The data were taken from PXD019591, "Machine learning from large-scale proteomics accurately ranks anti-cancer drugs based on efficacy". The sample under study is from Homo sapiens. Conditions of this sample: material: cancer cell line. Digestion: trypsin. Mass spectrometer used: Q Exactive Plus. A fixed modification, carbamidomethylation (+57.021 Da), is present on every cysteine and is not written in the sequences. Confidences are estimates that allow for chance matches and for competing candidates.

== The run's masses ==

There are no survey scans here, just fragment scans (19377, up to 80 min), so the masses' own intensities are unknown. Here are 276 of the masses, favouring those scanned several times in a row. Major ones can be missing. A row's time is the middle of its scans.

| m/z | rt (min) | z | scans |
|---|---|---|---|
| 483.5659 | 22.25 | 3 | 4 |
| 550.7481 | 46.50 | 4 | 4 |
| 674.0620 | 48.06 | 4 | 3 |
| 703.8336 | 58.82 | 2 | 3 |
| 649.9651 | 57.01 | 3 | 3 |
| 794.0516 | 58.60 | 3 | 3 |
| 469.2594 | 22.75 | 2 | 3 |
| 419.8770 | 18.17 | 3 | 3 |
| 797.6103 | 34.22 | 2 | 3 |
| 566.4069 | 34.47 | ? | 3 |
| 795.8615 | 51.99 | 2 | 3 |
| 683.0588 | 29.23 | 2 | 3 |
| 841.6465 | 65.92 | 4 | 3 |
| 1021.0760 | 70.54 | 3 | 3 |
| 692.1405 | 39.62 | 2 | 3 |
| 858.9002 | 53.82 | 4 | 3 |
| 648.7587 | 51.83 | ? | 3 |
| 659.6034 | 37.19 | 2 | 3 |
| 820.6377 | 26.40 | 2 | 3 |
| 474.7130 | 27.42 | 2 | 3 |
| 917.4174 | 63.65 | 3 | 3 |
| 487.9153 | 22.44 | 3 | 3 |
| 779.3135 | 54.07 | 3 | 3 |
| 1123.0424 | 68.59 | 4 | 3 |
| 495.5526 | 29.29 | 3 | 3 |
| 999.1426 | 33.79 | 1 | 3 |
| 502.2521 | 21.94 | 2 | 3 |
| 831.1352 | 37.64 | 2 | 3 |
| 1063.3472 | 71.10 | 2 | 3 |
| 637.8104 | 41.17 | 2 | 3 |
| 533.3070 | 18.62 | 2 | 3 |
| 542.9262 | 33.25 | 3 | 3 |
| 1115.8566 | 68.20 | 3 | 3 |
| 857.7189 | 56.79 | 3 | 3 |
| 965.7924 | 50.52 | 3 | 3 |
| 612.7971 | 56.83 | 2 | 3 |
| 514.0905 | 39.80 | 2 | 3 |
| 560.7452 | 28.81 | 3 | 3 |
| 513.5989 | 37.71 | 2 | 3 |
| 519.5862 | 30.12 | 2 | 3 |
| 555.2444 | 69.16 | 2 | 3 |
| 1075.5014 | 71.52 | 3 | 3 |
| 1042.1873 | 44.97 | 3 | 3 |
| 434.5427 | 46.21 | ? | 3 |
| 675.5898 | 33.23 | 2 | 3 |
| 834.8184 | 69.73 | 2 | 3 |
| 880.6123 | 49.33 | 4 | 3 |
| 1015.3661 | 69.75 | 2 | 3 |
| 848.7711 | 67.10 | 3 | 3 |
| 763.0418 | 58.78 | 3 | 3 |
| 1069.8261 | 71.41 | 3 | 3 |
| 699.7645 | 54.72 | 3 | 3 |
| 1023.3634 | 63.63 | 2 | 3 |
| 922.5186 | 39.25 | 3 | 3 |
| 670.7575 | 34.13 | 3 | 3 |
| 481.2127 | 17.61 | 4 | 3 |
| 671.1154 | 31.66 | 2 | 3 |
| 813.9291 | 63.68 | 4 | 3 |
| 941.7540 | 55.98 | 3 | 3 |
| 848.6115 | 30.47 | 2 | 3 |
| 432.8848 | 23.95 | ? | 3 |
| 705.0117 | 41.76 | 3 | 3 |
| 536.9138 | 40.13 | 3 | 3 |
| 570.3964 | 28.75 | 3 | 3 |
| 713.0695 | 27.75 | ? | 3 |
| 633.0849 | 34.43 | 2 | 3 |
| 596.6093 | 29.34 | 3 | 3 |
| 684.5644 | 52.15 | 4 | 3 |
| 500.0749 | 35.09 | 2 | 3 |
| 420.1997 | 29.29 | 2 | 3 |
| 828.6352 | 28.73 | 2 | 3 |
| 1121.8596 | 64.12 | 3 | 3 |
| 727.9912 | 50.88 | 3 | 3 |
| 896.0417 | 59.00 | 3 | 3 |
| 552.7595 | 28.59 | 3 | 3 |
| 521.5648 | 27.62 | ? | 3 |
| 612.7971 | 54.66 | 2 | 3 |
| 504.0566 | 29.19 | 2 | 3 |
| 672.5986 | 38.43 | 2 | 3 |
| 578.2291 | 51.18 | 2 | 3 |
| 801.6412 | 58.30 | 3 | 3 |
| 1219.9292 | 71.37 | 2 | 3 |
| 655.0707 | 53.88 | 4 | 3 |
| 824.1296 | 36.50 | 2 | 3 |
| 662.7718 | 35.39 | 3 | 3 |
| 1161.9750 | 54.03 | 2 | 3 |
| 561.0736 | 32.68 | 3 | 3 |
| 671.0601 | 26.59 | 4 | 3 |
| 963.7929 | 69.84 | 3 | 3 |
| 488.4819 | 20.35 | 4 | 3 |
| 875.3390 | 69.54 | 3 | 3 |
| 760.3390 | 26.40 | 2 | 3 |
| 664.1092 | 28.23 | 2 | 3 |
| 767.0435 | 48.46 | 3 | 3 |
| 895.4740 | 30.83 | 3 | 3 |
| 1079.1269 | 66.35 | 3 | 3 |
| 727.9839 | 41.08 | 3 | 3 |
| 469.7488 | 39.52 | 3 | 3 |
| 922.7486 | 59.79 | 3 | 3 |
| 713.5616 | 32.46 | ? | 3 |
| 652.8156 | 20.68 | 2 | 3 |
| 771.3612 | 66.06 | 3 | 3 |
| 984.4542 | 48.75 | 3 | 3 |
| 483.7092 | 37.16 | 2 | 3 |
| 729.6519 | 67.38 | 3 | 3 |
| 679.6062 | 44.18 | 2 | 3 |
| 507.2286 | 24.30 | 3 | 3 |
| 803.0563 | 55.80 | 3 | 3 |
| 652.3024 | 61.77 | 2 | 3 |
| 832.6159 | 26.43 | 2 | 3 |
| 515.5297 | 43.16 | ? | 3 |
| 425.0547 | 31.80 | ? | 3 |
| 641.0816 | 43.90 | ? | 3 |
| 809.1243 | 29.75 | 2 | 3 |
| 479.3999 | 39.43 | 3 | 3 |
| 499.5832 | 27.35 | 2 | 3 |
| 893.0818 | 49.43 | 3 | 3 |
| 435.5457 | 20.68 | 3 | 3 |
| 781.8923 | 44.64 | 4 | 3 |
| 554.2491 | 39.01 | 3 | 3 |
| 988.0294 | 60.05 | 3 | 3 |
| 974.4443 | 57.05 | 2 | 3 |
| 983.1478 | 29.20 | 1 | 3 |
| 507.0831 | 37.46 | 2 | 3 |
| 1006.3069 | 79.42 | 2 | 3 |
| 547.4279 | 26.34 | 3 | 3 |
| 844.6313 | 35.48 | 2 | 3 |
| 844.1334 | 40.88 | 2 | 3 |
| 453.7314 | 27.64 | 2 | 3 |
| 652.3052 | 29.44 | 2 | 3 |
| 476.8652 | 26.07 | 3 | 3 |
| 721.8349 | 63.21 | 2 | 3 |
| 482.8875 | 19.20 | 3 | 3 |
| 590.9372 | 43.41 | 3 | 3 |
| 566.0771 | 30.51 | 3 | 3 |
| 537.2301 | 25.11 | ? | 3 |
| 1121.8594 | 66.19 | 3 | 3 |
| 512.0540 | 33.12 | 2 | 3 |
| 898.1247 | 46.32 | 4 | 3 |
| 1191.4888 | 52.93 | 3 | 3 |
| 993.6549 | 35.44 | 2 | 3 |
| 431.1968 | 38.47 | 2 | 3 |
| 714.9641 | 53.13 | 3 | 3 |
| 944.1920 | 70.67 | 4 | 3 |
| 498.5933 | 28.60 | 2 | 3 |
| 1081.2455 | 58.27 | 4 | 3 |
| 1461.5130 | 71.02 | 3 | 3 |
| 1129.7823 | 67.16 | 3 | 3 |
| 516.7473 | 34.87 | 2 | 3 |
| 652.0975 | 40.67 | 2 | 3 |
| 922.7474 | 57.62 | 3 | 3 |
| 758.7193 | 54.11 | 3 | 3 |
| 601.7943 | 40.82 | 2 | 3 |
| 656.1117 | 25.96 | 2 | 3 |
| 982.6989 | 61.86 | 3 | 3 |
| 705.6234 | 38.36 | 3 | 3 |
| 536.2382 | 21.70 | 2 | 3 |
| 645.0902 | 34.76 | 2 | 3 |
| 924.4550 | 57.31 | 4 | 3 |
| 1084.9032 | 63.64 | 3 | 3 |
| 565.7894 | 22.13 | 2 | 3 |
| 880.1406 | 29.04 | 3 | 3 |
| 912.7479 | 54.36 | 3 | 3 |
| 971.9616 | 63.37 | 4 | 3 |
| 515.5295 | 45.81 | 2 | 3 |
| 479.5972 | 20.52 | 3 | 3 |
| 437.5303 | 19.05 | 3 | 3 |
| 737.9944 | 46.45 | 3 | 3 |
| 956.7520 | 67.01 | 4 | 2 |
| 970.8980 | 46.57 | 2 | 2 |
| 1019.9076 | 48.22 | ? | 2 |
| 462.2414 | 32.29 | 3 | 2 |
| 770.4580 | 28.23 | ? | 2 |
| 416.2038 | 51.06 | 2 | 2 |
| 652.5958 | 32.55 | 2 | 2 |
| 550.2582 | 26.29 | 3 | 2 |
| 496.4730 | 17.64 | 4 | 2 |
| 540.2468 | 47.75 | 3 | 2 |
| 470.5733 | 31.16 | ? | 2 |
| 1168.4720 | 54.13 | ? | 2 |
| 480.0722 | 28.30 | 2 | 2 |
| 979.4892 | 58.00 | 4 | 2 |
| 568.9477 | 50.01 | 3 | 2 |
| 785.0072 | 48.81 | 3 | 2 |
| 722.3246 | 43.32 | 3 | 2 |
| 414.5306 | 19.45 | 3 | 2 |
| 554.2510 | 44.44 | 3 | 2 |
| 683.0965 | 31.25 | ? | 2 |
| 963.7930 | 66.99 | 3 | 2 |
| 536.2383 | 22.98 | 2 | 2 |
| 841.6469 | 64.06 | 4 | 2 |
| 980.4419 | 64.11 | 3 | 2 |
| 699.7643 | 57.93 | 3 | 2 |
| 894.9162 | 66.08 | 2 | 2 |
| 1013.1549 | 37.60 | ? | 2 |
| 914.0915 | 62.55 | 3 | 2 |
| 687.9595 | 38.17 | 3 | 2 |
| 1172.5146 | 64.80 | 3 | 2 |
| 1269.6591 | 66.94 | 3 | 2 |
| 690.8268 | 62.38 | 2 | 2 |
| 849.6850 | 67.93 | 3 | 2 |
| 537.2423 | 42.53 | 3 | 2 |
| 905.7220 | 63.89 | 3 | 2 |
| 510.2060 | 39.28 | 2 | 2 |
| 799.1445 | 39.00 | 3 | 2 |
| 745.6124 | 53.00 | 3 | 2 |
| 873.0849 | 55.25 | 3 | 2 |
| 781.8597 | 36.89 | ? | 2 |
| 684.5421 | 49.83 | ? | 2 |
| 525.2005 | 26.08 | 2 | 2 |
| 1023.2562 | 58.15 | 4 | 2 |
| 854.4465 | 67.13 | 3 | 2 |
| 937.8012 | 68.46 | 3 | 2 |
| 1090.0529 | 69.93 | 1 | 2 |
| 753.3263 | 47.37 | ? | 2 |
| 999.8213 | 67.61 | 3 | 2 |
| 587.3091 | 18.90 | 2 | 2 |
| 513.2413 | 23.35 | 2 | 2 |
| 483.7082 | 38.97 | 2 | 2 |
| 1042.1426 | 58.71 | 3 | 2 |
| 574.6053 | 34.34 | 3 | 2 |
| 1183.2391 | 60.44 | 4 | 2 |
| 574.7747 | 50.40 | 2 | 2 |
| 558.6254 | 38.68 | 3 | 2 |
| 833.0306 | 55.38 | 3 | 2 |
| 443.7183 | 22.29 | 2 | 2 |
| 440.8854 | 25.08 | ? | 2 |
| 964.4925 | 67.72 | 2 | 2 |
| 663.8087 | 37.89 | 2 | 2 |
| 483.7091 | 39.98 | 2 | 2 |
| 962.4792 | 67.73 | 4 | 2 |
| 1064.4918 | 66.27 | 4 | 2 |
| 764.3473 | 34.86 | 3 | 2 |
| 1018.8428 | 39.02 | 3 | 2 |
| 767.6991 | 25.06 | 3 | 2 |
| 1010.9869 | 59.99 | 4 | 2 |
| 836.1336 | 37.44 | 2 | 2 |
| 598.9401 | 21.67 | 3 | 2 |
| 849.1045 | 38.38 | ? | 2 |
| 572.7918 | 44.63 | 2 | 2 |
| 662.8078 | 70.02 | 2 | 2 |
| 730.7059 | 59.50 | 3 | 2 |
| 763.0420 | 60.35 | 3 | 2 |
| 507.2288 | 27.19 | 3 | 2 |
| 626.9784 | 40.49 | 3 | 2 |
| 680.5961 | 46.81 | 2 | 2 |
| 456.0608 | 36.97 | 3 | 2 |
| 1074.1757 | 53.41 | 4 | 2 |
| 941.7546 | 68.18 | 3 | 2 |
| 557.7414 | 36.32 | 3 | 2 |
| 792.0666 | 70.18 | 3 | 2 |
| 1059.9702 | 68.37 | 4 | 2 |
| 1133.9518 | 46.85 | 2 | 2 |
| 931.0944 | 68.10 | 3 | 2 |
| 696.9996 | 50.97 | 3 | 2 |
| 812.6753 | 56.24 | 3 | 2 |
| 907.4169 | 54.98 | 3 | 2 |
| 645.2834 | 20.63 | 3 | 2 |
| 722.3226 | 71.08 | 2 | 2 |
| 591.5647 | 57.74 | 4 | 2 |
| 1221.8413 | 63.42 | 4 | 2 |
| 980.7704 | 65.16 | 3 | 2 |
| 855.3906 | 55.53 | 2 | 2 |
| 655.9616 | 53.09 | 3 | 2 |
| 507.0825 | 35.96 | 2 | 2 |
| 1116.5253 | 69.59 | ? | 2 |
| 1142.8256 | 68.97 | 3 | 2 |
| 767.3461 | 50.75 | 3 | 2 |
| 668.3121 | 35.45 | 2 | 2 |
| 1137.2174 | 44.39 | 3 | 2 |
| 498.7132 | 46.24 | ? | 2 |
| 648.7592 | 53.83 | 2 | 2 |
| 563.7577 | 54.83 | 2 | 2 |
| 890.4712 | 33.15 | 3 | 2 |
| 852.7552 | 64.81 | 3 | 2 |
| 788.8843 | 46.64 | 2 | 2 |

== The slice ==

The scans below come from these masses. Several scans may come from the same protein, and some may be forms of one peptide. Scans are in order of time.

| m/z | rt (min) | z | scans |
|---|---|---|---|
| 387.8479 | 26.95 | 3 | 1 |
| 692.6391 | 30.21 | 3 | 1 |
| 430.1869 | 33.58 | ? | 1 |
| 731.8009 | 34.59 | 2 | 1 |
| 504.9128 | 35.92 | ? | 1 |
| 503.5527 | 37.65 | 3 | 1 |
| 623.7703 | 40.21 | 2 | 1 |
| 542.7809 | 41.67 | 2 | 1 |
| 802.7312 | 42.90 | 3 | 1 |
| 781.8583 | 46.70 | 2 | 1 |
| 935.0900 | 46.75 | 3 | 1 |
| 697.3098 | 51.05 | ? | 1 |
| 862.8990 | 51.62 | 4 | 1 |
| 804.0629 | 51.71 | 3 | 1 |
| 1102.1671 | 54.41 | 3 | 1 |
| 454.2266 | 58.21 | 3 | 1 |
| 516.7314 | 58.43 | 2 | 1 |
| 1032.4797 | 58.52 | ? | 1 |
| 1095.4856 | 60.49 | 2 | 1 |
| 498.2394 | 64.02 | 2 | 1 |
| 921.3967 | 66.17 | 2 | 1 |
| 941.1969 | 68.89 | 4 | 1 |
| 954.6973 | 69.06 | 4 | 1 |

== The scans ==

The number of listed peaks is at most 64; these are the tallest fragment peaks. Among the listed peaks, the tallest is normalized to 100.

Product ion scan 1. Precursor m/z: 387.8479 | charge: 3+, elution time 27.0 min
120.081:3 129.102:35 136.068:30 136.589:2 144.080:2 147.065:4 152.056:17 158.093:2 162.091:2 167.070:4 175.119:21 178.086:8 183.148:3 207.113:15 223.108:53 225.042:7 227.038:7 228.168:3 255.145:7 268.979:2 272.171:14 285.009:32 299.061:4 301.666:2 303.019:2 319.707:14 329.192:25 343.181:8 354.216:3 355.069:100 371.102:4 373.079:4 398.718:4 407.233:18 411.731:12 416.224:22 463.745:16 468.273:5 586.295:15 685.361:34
Explained peaks: a2 = 223.108, y7-H3PO4 = 685.361, y3 = 329.192, y4 = 416.224, y1 = 175.119, y8-H3PO4++ = 407.233, y6-H3PO4 = 586.295, y2 = 272.171, y7-H3PO4++ = 343.181, y2-NH3 = 255.145, y2++ = 136.589, y1-NH3 = 158.093
Possible sequences:
1) SYKVS(ph)TSGPR, 75%
2) SYKVST(ph)SGPR, 25%
Positional isomers that this scan does not fully resolve.
Source protein: Keratin, type II cytoskeletal 8 (KRT8, P05787) (or a close relative)

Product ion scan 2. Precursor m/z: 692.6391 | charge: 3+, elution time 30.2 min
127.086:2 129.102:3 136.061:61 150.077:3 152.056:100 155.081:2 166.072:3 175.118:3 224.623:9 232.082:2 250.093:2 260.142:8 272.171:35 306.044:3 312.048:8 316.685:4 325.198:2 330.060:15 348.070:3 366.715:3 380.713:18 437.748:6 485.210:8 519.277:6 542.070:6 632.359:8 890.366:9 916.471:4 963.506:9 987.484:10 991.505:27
Explained peaks: y2 = 272.171, b10 = 991.505, b7++ = 380.713, b4++ = 224.623, y8-H3PO4 = 890.366, a10 = 963.506, b5++ = 260.142, b6 = 632.359, b5 = 519.277, b9-H2O = 916.471, b6++ = 316.685, y1 = 175.118
Possible sequences:
1) RGPHALQSSGPPST(ph)PSS(ph)PR, 45%
2) RGPHALQSSGPPS(ph)TPSS(ph)PR, 25%
3) RGPHALQSSGPPSTPS(ph)S(ph)PR, 15%
Positional isomers that this scan does not fully resolve.
Source protein: Transcription factor HIVEP2 (HIVEP2, P31629)

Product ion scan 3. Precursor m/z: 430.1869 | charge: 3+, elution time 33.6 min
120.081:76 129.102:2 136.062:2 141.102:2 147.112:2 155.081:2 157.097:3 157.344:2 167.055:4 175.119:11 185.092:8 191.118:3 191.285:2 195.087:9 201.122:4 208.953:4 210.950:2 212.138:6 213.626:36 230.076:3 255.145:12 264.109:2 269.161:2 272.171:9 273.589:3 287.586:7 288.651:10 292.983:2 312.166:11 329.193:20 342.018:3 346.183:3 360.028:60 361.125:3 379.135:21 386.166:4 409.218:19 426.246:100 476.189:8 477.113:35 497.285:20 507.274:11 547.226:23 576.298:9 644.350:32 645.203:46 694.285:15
Explained peaks: y4 = 426.246, imm F = 120.081, b6 = 645.203, y4++ = 213.626, b4 = 477.113, y6 = 644.350, b6-H3PO4 = 547.226, b4-H3PO4 = 379.135, y3 = 329.193, y5 = 497.285, y4-NH3 = 409.218, y2-NH3 = 255.145, y1 = 175.119, y3-NH3 = 312.166, b2 = 195.087, y2 = 272.171, b5-H3PO4 = 476.189, b5++ = 287.586, int PG = 155.081, b3-H3PO4 = 264.109
Possible sequences:
1) HGS(ph)DPAFAPGPR, 99%
Source protein: Protein FAM83H (FAM83H, Q6ZRV2)

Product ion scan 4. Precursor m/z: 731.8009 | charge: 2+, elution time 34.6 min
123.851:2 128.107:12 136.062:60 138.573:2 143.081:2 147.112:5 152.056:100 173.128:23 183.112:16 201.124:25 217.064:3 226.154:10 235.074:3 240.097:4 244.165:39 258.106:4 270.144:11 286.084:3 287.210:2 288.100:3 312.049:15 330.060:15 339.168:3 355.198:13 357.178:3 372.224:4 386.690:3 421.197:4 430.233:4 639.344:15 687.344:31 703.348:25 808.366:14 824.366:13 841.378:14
Explained peaks: y2 = 244.165, y6 = 687.344, b2 = 201.124, a2 = 173.128, b2-H2O = 183.112, y3-NH3 = 355.198, b3-H2O = 270.144, y2-H2O = 226.154, y1 = 147.112, y3 = 372.224, b4-H2O = 357.178
Possible sequences:
1) VTSSM(ox)SS(ph)PSMQPK, 60%
2) VTSSM(ox)S(ph)SPSMQPK, 15%
Positional isomers that this scan does not fully resolve.
Source protein: Liprin-alpha-1 (PPFIA1, Q13136), if the peptide is right

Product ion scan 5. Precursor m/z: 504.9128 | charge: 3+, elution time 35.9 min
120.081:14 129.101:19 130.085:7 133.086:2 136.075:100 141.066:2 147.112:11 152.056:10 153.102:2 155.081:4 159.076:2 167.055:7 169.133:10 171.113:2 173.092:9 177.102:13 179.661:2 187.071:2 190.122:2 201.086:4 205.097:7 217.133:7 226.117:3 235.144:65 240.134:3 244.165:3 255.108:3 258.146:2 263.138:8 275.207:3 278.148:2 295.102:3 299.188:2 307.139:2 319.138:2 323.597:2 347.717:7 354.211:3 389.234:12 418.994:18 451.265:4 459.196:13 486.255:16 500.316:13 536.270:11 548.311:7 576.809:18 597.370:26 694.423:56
Explained peaks: imm Y = 136.075, a2 = 235.144, y6 = 694.423, y5 = 597.370, y1-H2O = 129.101, y11-H3PO4++ = 576.809, imm F = 120.081, int GF-CO = 177.102, y4 = 500.316, y7-H3PO4++ = 389.234, y1 = 147.112, b2 = 263.138, y1-NH3 = 130.085, int GF = 205.097, y6++ = 347.717, int PPQK = 451.265, int PQ = 226.117, int PQK = 354.211, y2 = 275.207, int FGN = 319.138, y5++ = 299.188
Possible sequences:
1) YVGFGNT(ph)PPPQKK, 99%
Source protein: ADP-ribosylation factor GTPase-activating protein 1 (ARFGAP1, Q8N6T3)

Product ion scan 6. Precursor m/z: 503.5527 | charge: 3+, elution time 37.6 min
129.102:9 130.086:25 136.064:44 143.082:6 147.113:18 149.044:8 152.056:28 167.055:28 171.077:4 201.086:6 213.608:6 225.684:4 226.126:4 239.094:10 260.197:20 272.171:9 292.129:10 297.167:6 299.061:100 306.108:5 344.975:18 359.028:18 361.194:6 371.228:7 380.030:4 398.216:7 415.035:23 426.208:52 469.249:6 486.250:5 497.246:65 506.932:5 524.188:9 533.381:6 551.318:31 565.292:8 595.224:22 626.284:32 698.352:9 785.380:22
Explained peaks: b5-H3PO4 = 497.246, b4-H3PO4 = 426.208, b6-H3PO4 = 626.284, y4 = 551.318, y1-NH3 = 130.086, y6 = 785.380, b5 = 595.224, y2 = 260.197, y1 = 147.113, int YQ = 292.129, y5 = 698.352, b4 = 524.188, y1-H2O = 129.102, y3-NH3 = 371.228, b4-H3PO4++ = 213.608, b3-H3PO4 = 297.167, int AE = 201.086
Possible sequences:
1) S(ph)RAEAESM(ox)YQIK, 99%
Source protein: Keratin, type II cytoskeletal 8 (KRT8, P05787) (or a close relative)

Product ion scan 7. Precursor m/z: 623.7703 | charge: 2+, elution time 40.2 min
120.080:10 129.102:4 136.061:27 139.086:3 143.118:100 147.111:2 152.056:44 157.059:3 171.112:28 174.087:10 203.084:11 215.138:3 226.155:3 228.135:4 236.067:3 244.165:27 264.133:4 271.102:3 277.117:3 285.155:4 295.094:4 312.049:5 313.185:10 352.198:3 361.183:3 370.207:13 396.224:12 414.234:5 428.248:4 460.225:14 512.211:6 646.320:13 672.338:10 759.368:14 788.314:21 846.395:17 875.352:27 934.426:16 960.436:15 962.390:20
Explained peaks: a2 = 143.118, b2 = 171.112, y2 = 244.165, y7 = 875.352, y6 = 788.314, y8 = 962.390, imm F = 120.080, y3-H3PO4 = 313.185, y4 = 512.211, y4-H3PO4 = 414.234, y1-H2O = 129.102, b3 = 285.155, int LN = 228.135, y2-H2O = 226.155, int FE = 277.117, y1 = 147.111
Possible sequences:
1) GLNSSFETS(ph)PK, 95%
Source protein: Serine/threonine-protein kinase VRK3 (VRK3, Q8IV63)

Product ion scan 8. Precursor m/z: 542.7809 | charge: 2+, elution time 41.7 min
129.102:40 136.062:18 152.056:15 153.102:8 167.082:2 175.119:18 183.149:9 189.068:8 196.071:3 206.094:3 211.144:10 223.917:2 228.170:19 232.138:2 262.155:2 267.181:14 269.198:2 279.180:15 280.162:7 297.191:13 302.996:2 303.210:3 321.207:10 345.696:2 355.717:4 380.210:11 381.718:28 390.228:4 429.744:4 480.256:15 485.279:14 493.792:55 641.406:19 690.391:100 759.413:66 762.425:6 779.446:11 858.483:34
Explained peaks: y6 = 690.391, y7-H3PO4 = 759.413, parent-H3PO4++ = 493.792, y8-H3PO4 = 858.483, b2 = 228.170, y1 = 175.119, y4 = 480.256, b3-H3PO4 = 297.191, y7-H3PO4++ = 380.210, b2-NH3 = 211.144, y8-H3PO4++ = 429.744, y6++ = 345.696, y2 = 232.138
Possible sequences:
1) KVS(ph)PLTFGR, 99%
Source protein: Caveolae-associated protein 2 (CAVIN2, O95810)

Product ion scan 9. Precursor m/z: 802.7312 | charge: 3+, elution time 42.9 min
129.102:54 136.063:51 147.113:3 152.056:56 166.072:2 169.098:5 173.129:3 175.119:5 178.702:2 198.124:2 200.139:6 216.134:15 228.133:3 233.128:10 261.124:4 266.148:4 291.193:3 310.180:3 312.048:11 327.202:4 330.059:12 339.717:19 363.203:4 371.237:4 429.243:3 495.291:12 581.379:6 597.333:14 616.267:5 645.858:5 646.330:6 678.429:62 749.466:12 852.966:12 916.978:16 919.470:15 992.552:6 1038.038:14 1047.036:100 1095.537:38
Explained peaks: y19-H3PO4++ = 1047.036, y6 = 678.429, y6++ = 339.717, y17-H3PO4++ = 916.978, b2 = 216.134, y7 = 749.466, int PY-CO = 233.128, y5 = 581.379, int AP = 169.098, y1 = 175.119, int PY = 261.124, y3 = 371.237, int APP = 266.148, y5++ = 291.193, b2-H2O = 198.124
Possible sequences:
1) SKPYEGSQRNST(ph)ELAPPLPVR, 50%
2) SKPYEGSQRNS(ph)TELAPPLPVR, 25%
3) SKPYEGS(ph)QRNSTELAPPLPVR, 10%
Positional isomers that this scan does not fully resolve.
Source protein: Dedicator of cytokinesis protein 5 (DOCK5, Q9H7D0)

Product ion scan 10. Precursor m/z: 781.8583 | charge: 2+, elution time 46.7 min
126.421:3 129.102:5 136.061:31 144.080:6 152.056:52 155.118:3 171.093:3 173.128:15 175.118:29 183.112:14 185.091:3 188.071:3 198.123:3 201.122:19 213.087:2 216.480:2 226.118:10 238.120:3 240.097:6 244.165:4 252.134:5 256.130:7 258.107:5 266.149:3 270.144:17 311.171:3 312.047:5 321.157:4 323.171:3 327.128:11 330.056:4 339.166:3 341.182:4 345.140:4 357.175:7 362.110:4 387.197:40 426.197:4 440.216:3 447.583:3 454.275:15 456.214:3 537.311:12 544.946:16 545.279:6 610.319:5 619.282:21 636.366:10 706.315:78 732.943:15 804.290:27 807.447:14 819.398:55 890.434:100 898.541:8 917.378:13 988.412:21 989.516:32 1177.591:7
Explained peaks: y8-H3PO4 = 890.434, y6-H3PO4 = 706.315, y7-H3PO4 = 819.398, y3 = 387.197, y1 = 175.118, y6 = 804.290, y8 = 988.412, y5-H3PO4 = 619.282, b2 = 201.122, b3-H2O = 270.144, a2 = 173.128, b2-H2O = 183.112, y7 = 917.378, b4-H2O = 357.175, y11-H3PO4 = 1177.591, y4-H3PO4 = 456.214, int PD-CO = 185.091, int PD = 213.087
Possible sequences:
1) LSSSTVAISYS(ph)PDR, 99%
Source protein: MAP7 domain-containing protein 2 (MAP7D2, Q96T17)

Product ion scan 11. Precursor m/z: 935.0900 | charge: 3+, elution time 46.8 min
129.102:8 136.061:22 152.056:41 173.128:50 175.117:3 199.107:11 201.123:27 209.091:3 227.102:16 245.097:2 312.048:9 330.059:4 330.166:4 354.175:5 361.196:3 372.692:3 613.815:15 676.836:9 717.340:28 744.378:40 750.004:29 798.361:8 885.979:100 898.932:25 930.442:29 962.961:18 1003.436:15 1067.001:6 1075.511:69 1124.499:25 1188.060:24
Explained peaks: y20-H3PO4++ = 1075.511, a2 = 173.128, y6 = 744.378, y8 = 930.442, b2 = 201.123, y20++ = 1124.499, y17-H3PO4++ = 898.932, y18-H3PO4++ = 962.961, int EP = 227.102, y18-NH3++ = 1003.436, y11++ = 613.815, int EP-CO = 199.107, y13-H3PO4++ = 676.836, int PQQ = 354.175, b3 = 330.166, int EP-H2O = 209.091, y1 = 175.117, y2 = 361.196, y6++ = 372.692
Possible sequences:
1) SLEPEPQQSLEDGS(ph)PAKGEPSQAWR, 85%
Source protein: Protein HID1 (HID1, Q8IV36)

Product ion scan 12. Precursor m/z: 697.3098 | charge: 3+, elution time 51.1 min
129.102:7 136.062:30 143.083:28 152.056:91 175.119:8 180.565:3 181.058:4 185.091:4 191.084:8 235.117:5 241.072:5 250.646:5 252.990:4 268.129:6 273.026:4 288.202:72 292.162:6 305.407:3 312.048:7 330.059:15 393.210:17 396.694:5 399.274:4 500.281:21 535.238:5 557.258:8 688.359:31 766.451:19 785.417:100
Explained peaks: y7 = 785.417, y2 = 288.202, y6 = 688.359, y4 = 500.281, y7++ = 393.210, y1 = 175.119, y5-H2O++ = 292.162, b7++ = 396.694, int PH = 235.117, int PHWN = 535.238, y4++ = 250.646, int PS = 185.091
Possible sequences:
1) GLPHWNSQS(ph)SMPSTPDLR, 45%
2) GLPHWNSQSS(ph)MPSTPDLR, 35%
3) GLPHWNS(ph)QSSMPSTPDLR, 10%
Positional isomers that this scan does not fully resolve.
Source protein: FERM domain-containing protein 4A (FRMD4A, Q9P2Q2)

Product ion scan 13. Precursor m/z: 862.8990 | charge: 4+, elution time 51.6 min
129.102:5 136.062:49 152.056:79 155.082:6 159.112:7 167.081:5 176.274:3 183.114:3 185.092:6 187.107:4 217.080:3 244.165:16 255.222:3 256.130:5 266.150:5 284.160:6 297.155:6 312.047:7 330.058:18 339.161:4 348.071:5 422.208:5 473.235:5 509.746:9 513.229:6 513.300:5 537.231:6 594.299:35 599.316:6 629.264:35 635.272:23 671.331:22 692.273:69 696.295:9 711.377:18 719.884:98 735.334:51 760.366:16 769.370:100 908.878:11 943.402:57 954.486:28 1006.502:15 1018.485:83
Explained peaks: none made
Possible sequences: none found

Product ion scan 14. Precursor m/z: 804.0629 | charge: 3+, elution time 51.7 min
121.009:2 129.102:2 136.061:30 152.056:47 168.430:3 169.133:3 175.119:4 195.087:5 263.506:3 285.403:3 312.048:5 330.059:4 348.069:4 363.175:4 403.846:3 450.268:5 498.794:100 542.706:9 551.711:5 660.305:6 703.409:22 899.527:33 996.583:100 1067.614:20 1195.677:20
Explained peaks: y10 = 996.583, y10++ = 498.794, y9 = 899.527, y7 = 703.409, y12 = 1195.677, y11 = 1067.614, b10-H2O++ = 542.706, b7-H3PO4 = 660.305, b2 = 195.087, y9++ = 450.268, b10++ = 551.711, y1 = 175.119, b4-H3PO4 = 363.175
Possible sequences:
1) GHVS(ph)PAEDQTIQAPPVSVSALAR, 90%
Source protein: Run domain Beclin-1-interacting and cysteine-rich domain-containing protein (RUBCN, Q92622)

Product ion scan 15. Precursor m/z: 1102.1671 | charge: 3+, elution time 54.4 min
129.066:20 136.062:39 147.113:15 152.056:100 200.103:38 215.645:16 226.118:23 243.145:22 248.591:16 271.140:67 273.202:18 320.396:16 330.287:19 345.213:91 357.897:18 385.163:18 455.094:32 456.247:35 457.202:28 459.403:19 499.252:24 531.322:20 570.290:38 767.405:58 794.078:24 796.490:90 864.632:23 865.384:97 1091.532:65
Explained peaks: y3 = 345.213, y7 = 796.490, b4 = 271.140, b3 = 200.103, b7 = 570.290, y4-NH3 = 456.247, b6 = 457.202, a4 = 243.145, b2 = 129.066, y1 = 147.113
Possible sequences:
1) GAAAADLLSSS(ph)PESQHGGTQS(ph)PGGGQPLLQPTK, 30%
2) GAAAADLLS(ph)SSPESQHGGTQS(ph)PGGGQPLLQPTK, 10%
3) GAAAADLLSS(ph)SPESQHGGTQS(ph)PGGGQPLLQPTK, 10%
4) GAAAADLLSSSPES(ph)QHGGTQS(ph)PGGGQPLLQPTK, 5%
Positional isomers that this scan does not fully resolve.
Source protein: Tyrosine-protein phosphatase non-receptor type 23 (PTPN23, Q9H3S7), if the peptide is right

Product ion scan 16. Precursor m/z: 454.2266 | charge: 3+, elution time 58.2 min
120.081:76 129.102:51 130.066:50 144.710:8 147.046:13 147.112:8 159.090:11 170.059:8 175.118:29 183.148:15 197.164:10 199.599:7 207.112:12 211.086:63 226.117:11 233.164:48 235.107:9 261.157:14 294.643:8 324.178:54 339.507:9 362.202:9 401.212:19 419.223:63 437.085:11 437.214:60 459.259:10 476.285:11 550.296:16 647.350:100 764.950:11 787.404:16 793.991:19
Explained peaks: imm F = 120.081, y4 = 419.223, y1-H2O = 129.102, y4-H2O = 401.212, y7-H3PO4 = 787.404, y2 = 261.157, imm W = 159.090, b4 = 476.285, b4-NH3 = 459.259, y3 = 362.202, y1 = 147.112, y5-NH3++ = 294.643
Possible sequences:
1) KLSFLS(ph)WGTNK, 99%
Source protein: Rhophilin-2 (RHPN2, Q8IUC4) (or a close relative)

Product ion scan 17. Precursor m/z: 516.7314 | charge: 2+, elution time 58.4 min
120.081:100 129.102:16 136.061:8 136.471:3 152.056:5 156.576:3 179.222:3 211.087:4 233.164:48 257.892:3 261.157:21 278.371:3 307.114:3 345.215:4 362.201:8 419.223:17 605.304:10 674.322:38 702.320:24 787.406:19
Explained peaks: imm F = 120.081, a2 = 233.164, b6-H3PO4 = 674.322, b2 = 261.157, y7-H3PO4 = 787.406, y4 = 419.223, y1-H2O = 129.102, y5 = 605.304, y3 = 362.201
Possible sequences:
1) FLS(ph)WGTNK, 99%
Source protein: Rhophilin-2 (RHPN2, Q8IUC4) (or a close relative)

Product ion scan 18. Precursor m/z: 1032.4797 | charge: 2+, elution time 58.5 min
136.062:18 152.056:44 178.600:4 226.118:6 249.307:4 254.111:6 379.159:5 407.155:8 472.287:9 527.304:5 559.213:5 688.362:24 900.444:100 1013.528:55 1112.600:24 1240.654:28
Explained peaks: y8 = 900.444, y9 = 1013.528, y11 = 1240.654, y6 = 688.362, y10 = 1112.600, y4 = 472.287
Possible sequences:
1) EES(ph)PSTLQVLPDSESLPR, 60%
2) EESPS(ph)TLQVLPDSESLPR, 25%
3) EESPST(ph)LQVLPDSESLPR, 10%
Positional isomers that this scan does not fully resolve.
Source protein: Melanoma-associated antigen 10 (MAGEA10, P43363)

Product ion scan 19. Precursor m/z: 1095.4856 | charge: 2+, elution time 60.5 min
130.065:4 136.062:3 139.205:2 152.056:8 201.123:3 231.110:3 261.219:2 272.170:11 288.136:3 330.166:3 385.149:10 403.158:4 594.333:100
Explained peaks: y5 = 594.333, y2 = 272.170, b3-H2O = 385.149, b3 = 403.158, int SLE = 330.166, a2 = 288.136, int SL = 201.123
Possible sequences:
1) EWSLESSPAQNWT(ph)PPQPR, 25%
2) EWSLESS(ph)PAQNWTPPQPR, 25%
3) EWSLES(ph)SPAQNWTPPQPR, 5%
Positional isomers that this scan does not fully resolve.
Source protein: ADP-ribosylation factor GTPase-activating protein 1 (ARFGAP1, Q8N6T3), if the peptide is right

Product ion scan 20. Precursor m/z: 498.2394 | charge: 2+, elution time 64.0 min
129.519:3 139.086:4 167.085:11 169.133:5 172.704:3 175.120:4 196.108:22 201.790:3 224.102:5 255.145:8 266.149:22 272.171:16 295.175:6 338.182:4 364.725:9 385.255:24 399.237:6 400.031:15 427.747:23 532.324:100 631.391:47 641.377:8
Explained peaks: none made
Possible sequences: unknown

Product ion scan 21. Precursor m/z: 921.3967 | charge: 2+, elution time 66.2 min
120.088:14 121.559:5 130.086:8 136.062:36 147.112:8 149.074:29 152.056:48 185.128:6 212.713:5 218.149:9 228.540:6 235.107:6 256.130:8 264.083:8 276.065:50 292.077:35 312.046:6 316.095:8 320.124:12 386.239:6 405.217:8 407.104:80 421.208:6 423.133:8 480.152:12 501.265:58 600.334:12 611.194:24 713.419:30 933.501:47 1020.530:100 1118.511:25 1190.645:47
Explained peaks: y10-H3PO4 = 1020.530, b3 = 407.104, y5-H3PO4 = 501.265, int CD = 276.065, y9-H3PO4 = 933.501, y12-H3PO4 = 1190.645, b2 = 292.077, y7-H3PO4 = 713.419, y10 = 1118.511, b5 = 611.194, int DFG = 320.124, y6-H3PO4 = 600.334, int CDFG = 480.152, y2 = 218.149, y1 = 147.112, a2 = 264.083, y1-NH3 = 130.086, int CDF = 423.133, y4-H3PO4 = 386.239, int ISGY = 421.208
Possible sequences:
1) MCDFGISGYLVDS(ph)VAK, 99%
Source protein: Dual specificity mitogen-activated protein kinase kinase 6 (MAP2K6, P52564) (or a close relative)

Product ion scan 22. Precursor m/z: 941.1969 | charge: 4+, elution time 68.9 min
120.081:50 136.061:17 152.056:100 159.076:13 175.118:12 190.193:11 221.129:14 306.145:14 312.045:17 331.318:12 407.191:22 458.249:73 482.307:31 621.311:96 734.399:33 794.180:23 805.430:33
Explained peaks: y4 = 621.311, y3 = 458.249, imm F = 120.081, y6 = 805.430, y5 = 734.399, b4 = 407.191, b3 = 306.145, b2 = 159.076, y1 = 175.118
Possible sequences:
1) SAFTPATATGSS(ph)PS(ph)PVLGQGEKVEGLQAQALYPWR, 25%
2) SAFTPATATGS(ph)SPS(ph)PVLGQGEKVEGLQAQALYPWR, 5%
3) SAFTPATATGS(ph)S(ph)PSPVLGQGEKVEGLQAQALYPWR, 5%
Positional isomers that this scan does not fully resolve.
Source protein: Intersectin-1 (ITSN1, Q15811), if the peptide is right

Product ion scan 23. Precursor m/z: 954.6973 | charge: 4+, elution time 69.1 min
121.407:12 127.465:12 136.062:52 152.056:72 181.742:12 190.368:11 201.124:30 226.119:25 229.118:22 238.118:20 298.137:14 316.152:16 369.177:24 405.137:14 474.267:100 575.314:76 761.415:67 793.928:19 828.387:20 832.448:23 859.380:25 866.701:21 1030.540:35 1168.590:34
Explained peaks: y4 = 474.267, y5 = 575.314, y7 = 761.415, a2 = 201.124, b9 = 859.380, int PQ = 226.119, b4-H2O = 369.177, y8 = 832.448, b2 = 229.118, y16-H3PO4++ = 793.928, b3 = 316.152, b3-H2O = 298.137
Possible sequences:
1) DISAQEGASPASLMAMGTTSPQLSLSSS(ph)PTASVTPTTR, 30%
2) DISAQEGASPASLMAMGTTSPQLS(ph)LSSSPTASVTPTTR, 5%
3) DISAQEGASPASLMAMGTTSPQLSLS(ph)SSPTASVTPTTR, 5%
4) DISAQEGASPASLMAMGTTSPQLSLSS(ph)SPTASVTPTTR, 5%
Positional isomers that this scan does not fully resolve.
Source protein: Cytospin-A (SPECC1L, Q69YQ0), if the peptide is right

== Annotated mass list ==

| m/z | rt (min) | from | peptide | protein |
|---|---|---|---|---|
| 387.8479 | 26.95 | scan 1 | SYKVS(ph)TSGPR (site uncertain) | KRT8 (or a close relative) |
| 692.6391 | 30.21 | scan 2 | RGPHALQSSGPPST(ph)PSS(ph)PR (site uncertain) | HIVEP2 |
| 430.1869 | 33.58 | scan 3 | HGS(ph)DPAFAPGPR | FAM83H |
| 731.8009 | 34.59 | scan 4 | VTSSM(ox)SS(ph)PSMQPK (uncertain) | PPFIA1, if the peptide is right |
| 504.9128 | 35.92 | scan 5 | YVGFGNT(ph)PPPQKK | ARFGAP1 |
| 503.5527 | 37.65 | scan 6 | S(ph)RAEAESM(ox)YQIK | KRT8 (or a close relative) |
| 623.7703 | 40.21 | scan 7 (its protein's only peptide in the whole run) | GLNSSFETS(ph)PK | VRK3 (rests on one peptide) |
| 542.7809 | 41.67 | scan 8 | KVS(ph)PLTFGR | CAVIN2 |
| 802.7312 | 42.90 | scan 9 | SKPYEGSQRNST(ph)ELAPPLPVR (site uncertain) | DOCK5 |
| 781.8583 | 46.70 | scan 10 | LSSSTVAISYS(ph)PDR | MAP7D2 |
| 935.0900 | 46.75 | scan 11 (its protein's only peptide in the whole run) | SLEPEPQQSLEDGS(ph)PAKGEPSQAWR | HID1 (rests on one peptide) |
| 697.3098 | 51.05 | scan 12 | GLPHWNSQS(ph)SMPSTPDLR (site uncertain) | FRMD4A |
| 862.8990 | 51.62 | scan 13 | no label | - |
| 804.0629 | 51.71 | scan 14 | GHVS(ph)PAEDQTIQAPPVSVSALAR | RUBCN |
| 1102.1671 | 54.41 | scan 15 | GAAAADLLSSS(ph)PESQHGGTQS(ph)PGGGQPLLQPTK (only a guess) | PTPN23, if the peptide is right |
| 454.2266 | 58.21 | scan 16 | KLSFLS(ph)WGTNK | RHPN2 (or a close relative) |
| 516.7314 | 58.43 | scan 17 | FLS(ph)WGTNK | RHPN2 (or a close relative) |
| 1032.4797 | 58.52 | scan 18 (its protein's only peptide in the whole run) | EES(ph)PSTLQVLPDSESLPR (site uncertain) | MAGEA10 (rests on one peptide) |
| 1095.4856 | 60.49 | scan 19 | EWSLESSPAQNWT(ph)PPQPR (only a guess) | ARFGAP1, if the peptide is right |
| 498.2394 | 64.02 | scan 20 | no label | - |
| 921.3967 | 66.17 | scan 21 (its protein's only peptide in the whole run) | MCDFGISGYLVDS(ph)VAK | MAP2K6 (or a close relative) (rests on one peptide) |
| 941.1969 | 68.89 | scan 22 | SAFTPATATGSS(ph)PS(ph)PVLGQGEKVEGLQAQALYPWR (only a guess) | ITSN1, if the peptide is right |
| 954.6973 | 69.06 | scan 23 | DISAQEGASPASLMAMGTTSPQLSLSSS(ph)PTASVTPTTR (only a guess) | SPECC1L, if the peptide is right |

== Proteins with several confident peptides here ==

- Scans 1 and 6: 2 peptides of Keratin, type II cytoskeletal 8 (KRT8, P05787). These scans cover residues 9-18 and 274-285 of its 483 residues.
- Scans 16 and 17: 2 peptides of Rhophilin-2 (RHPN2, Q8IUC4). These scans cover residues 637-647 of its 686 residues. Each could also come from a close relative.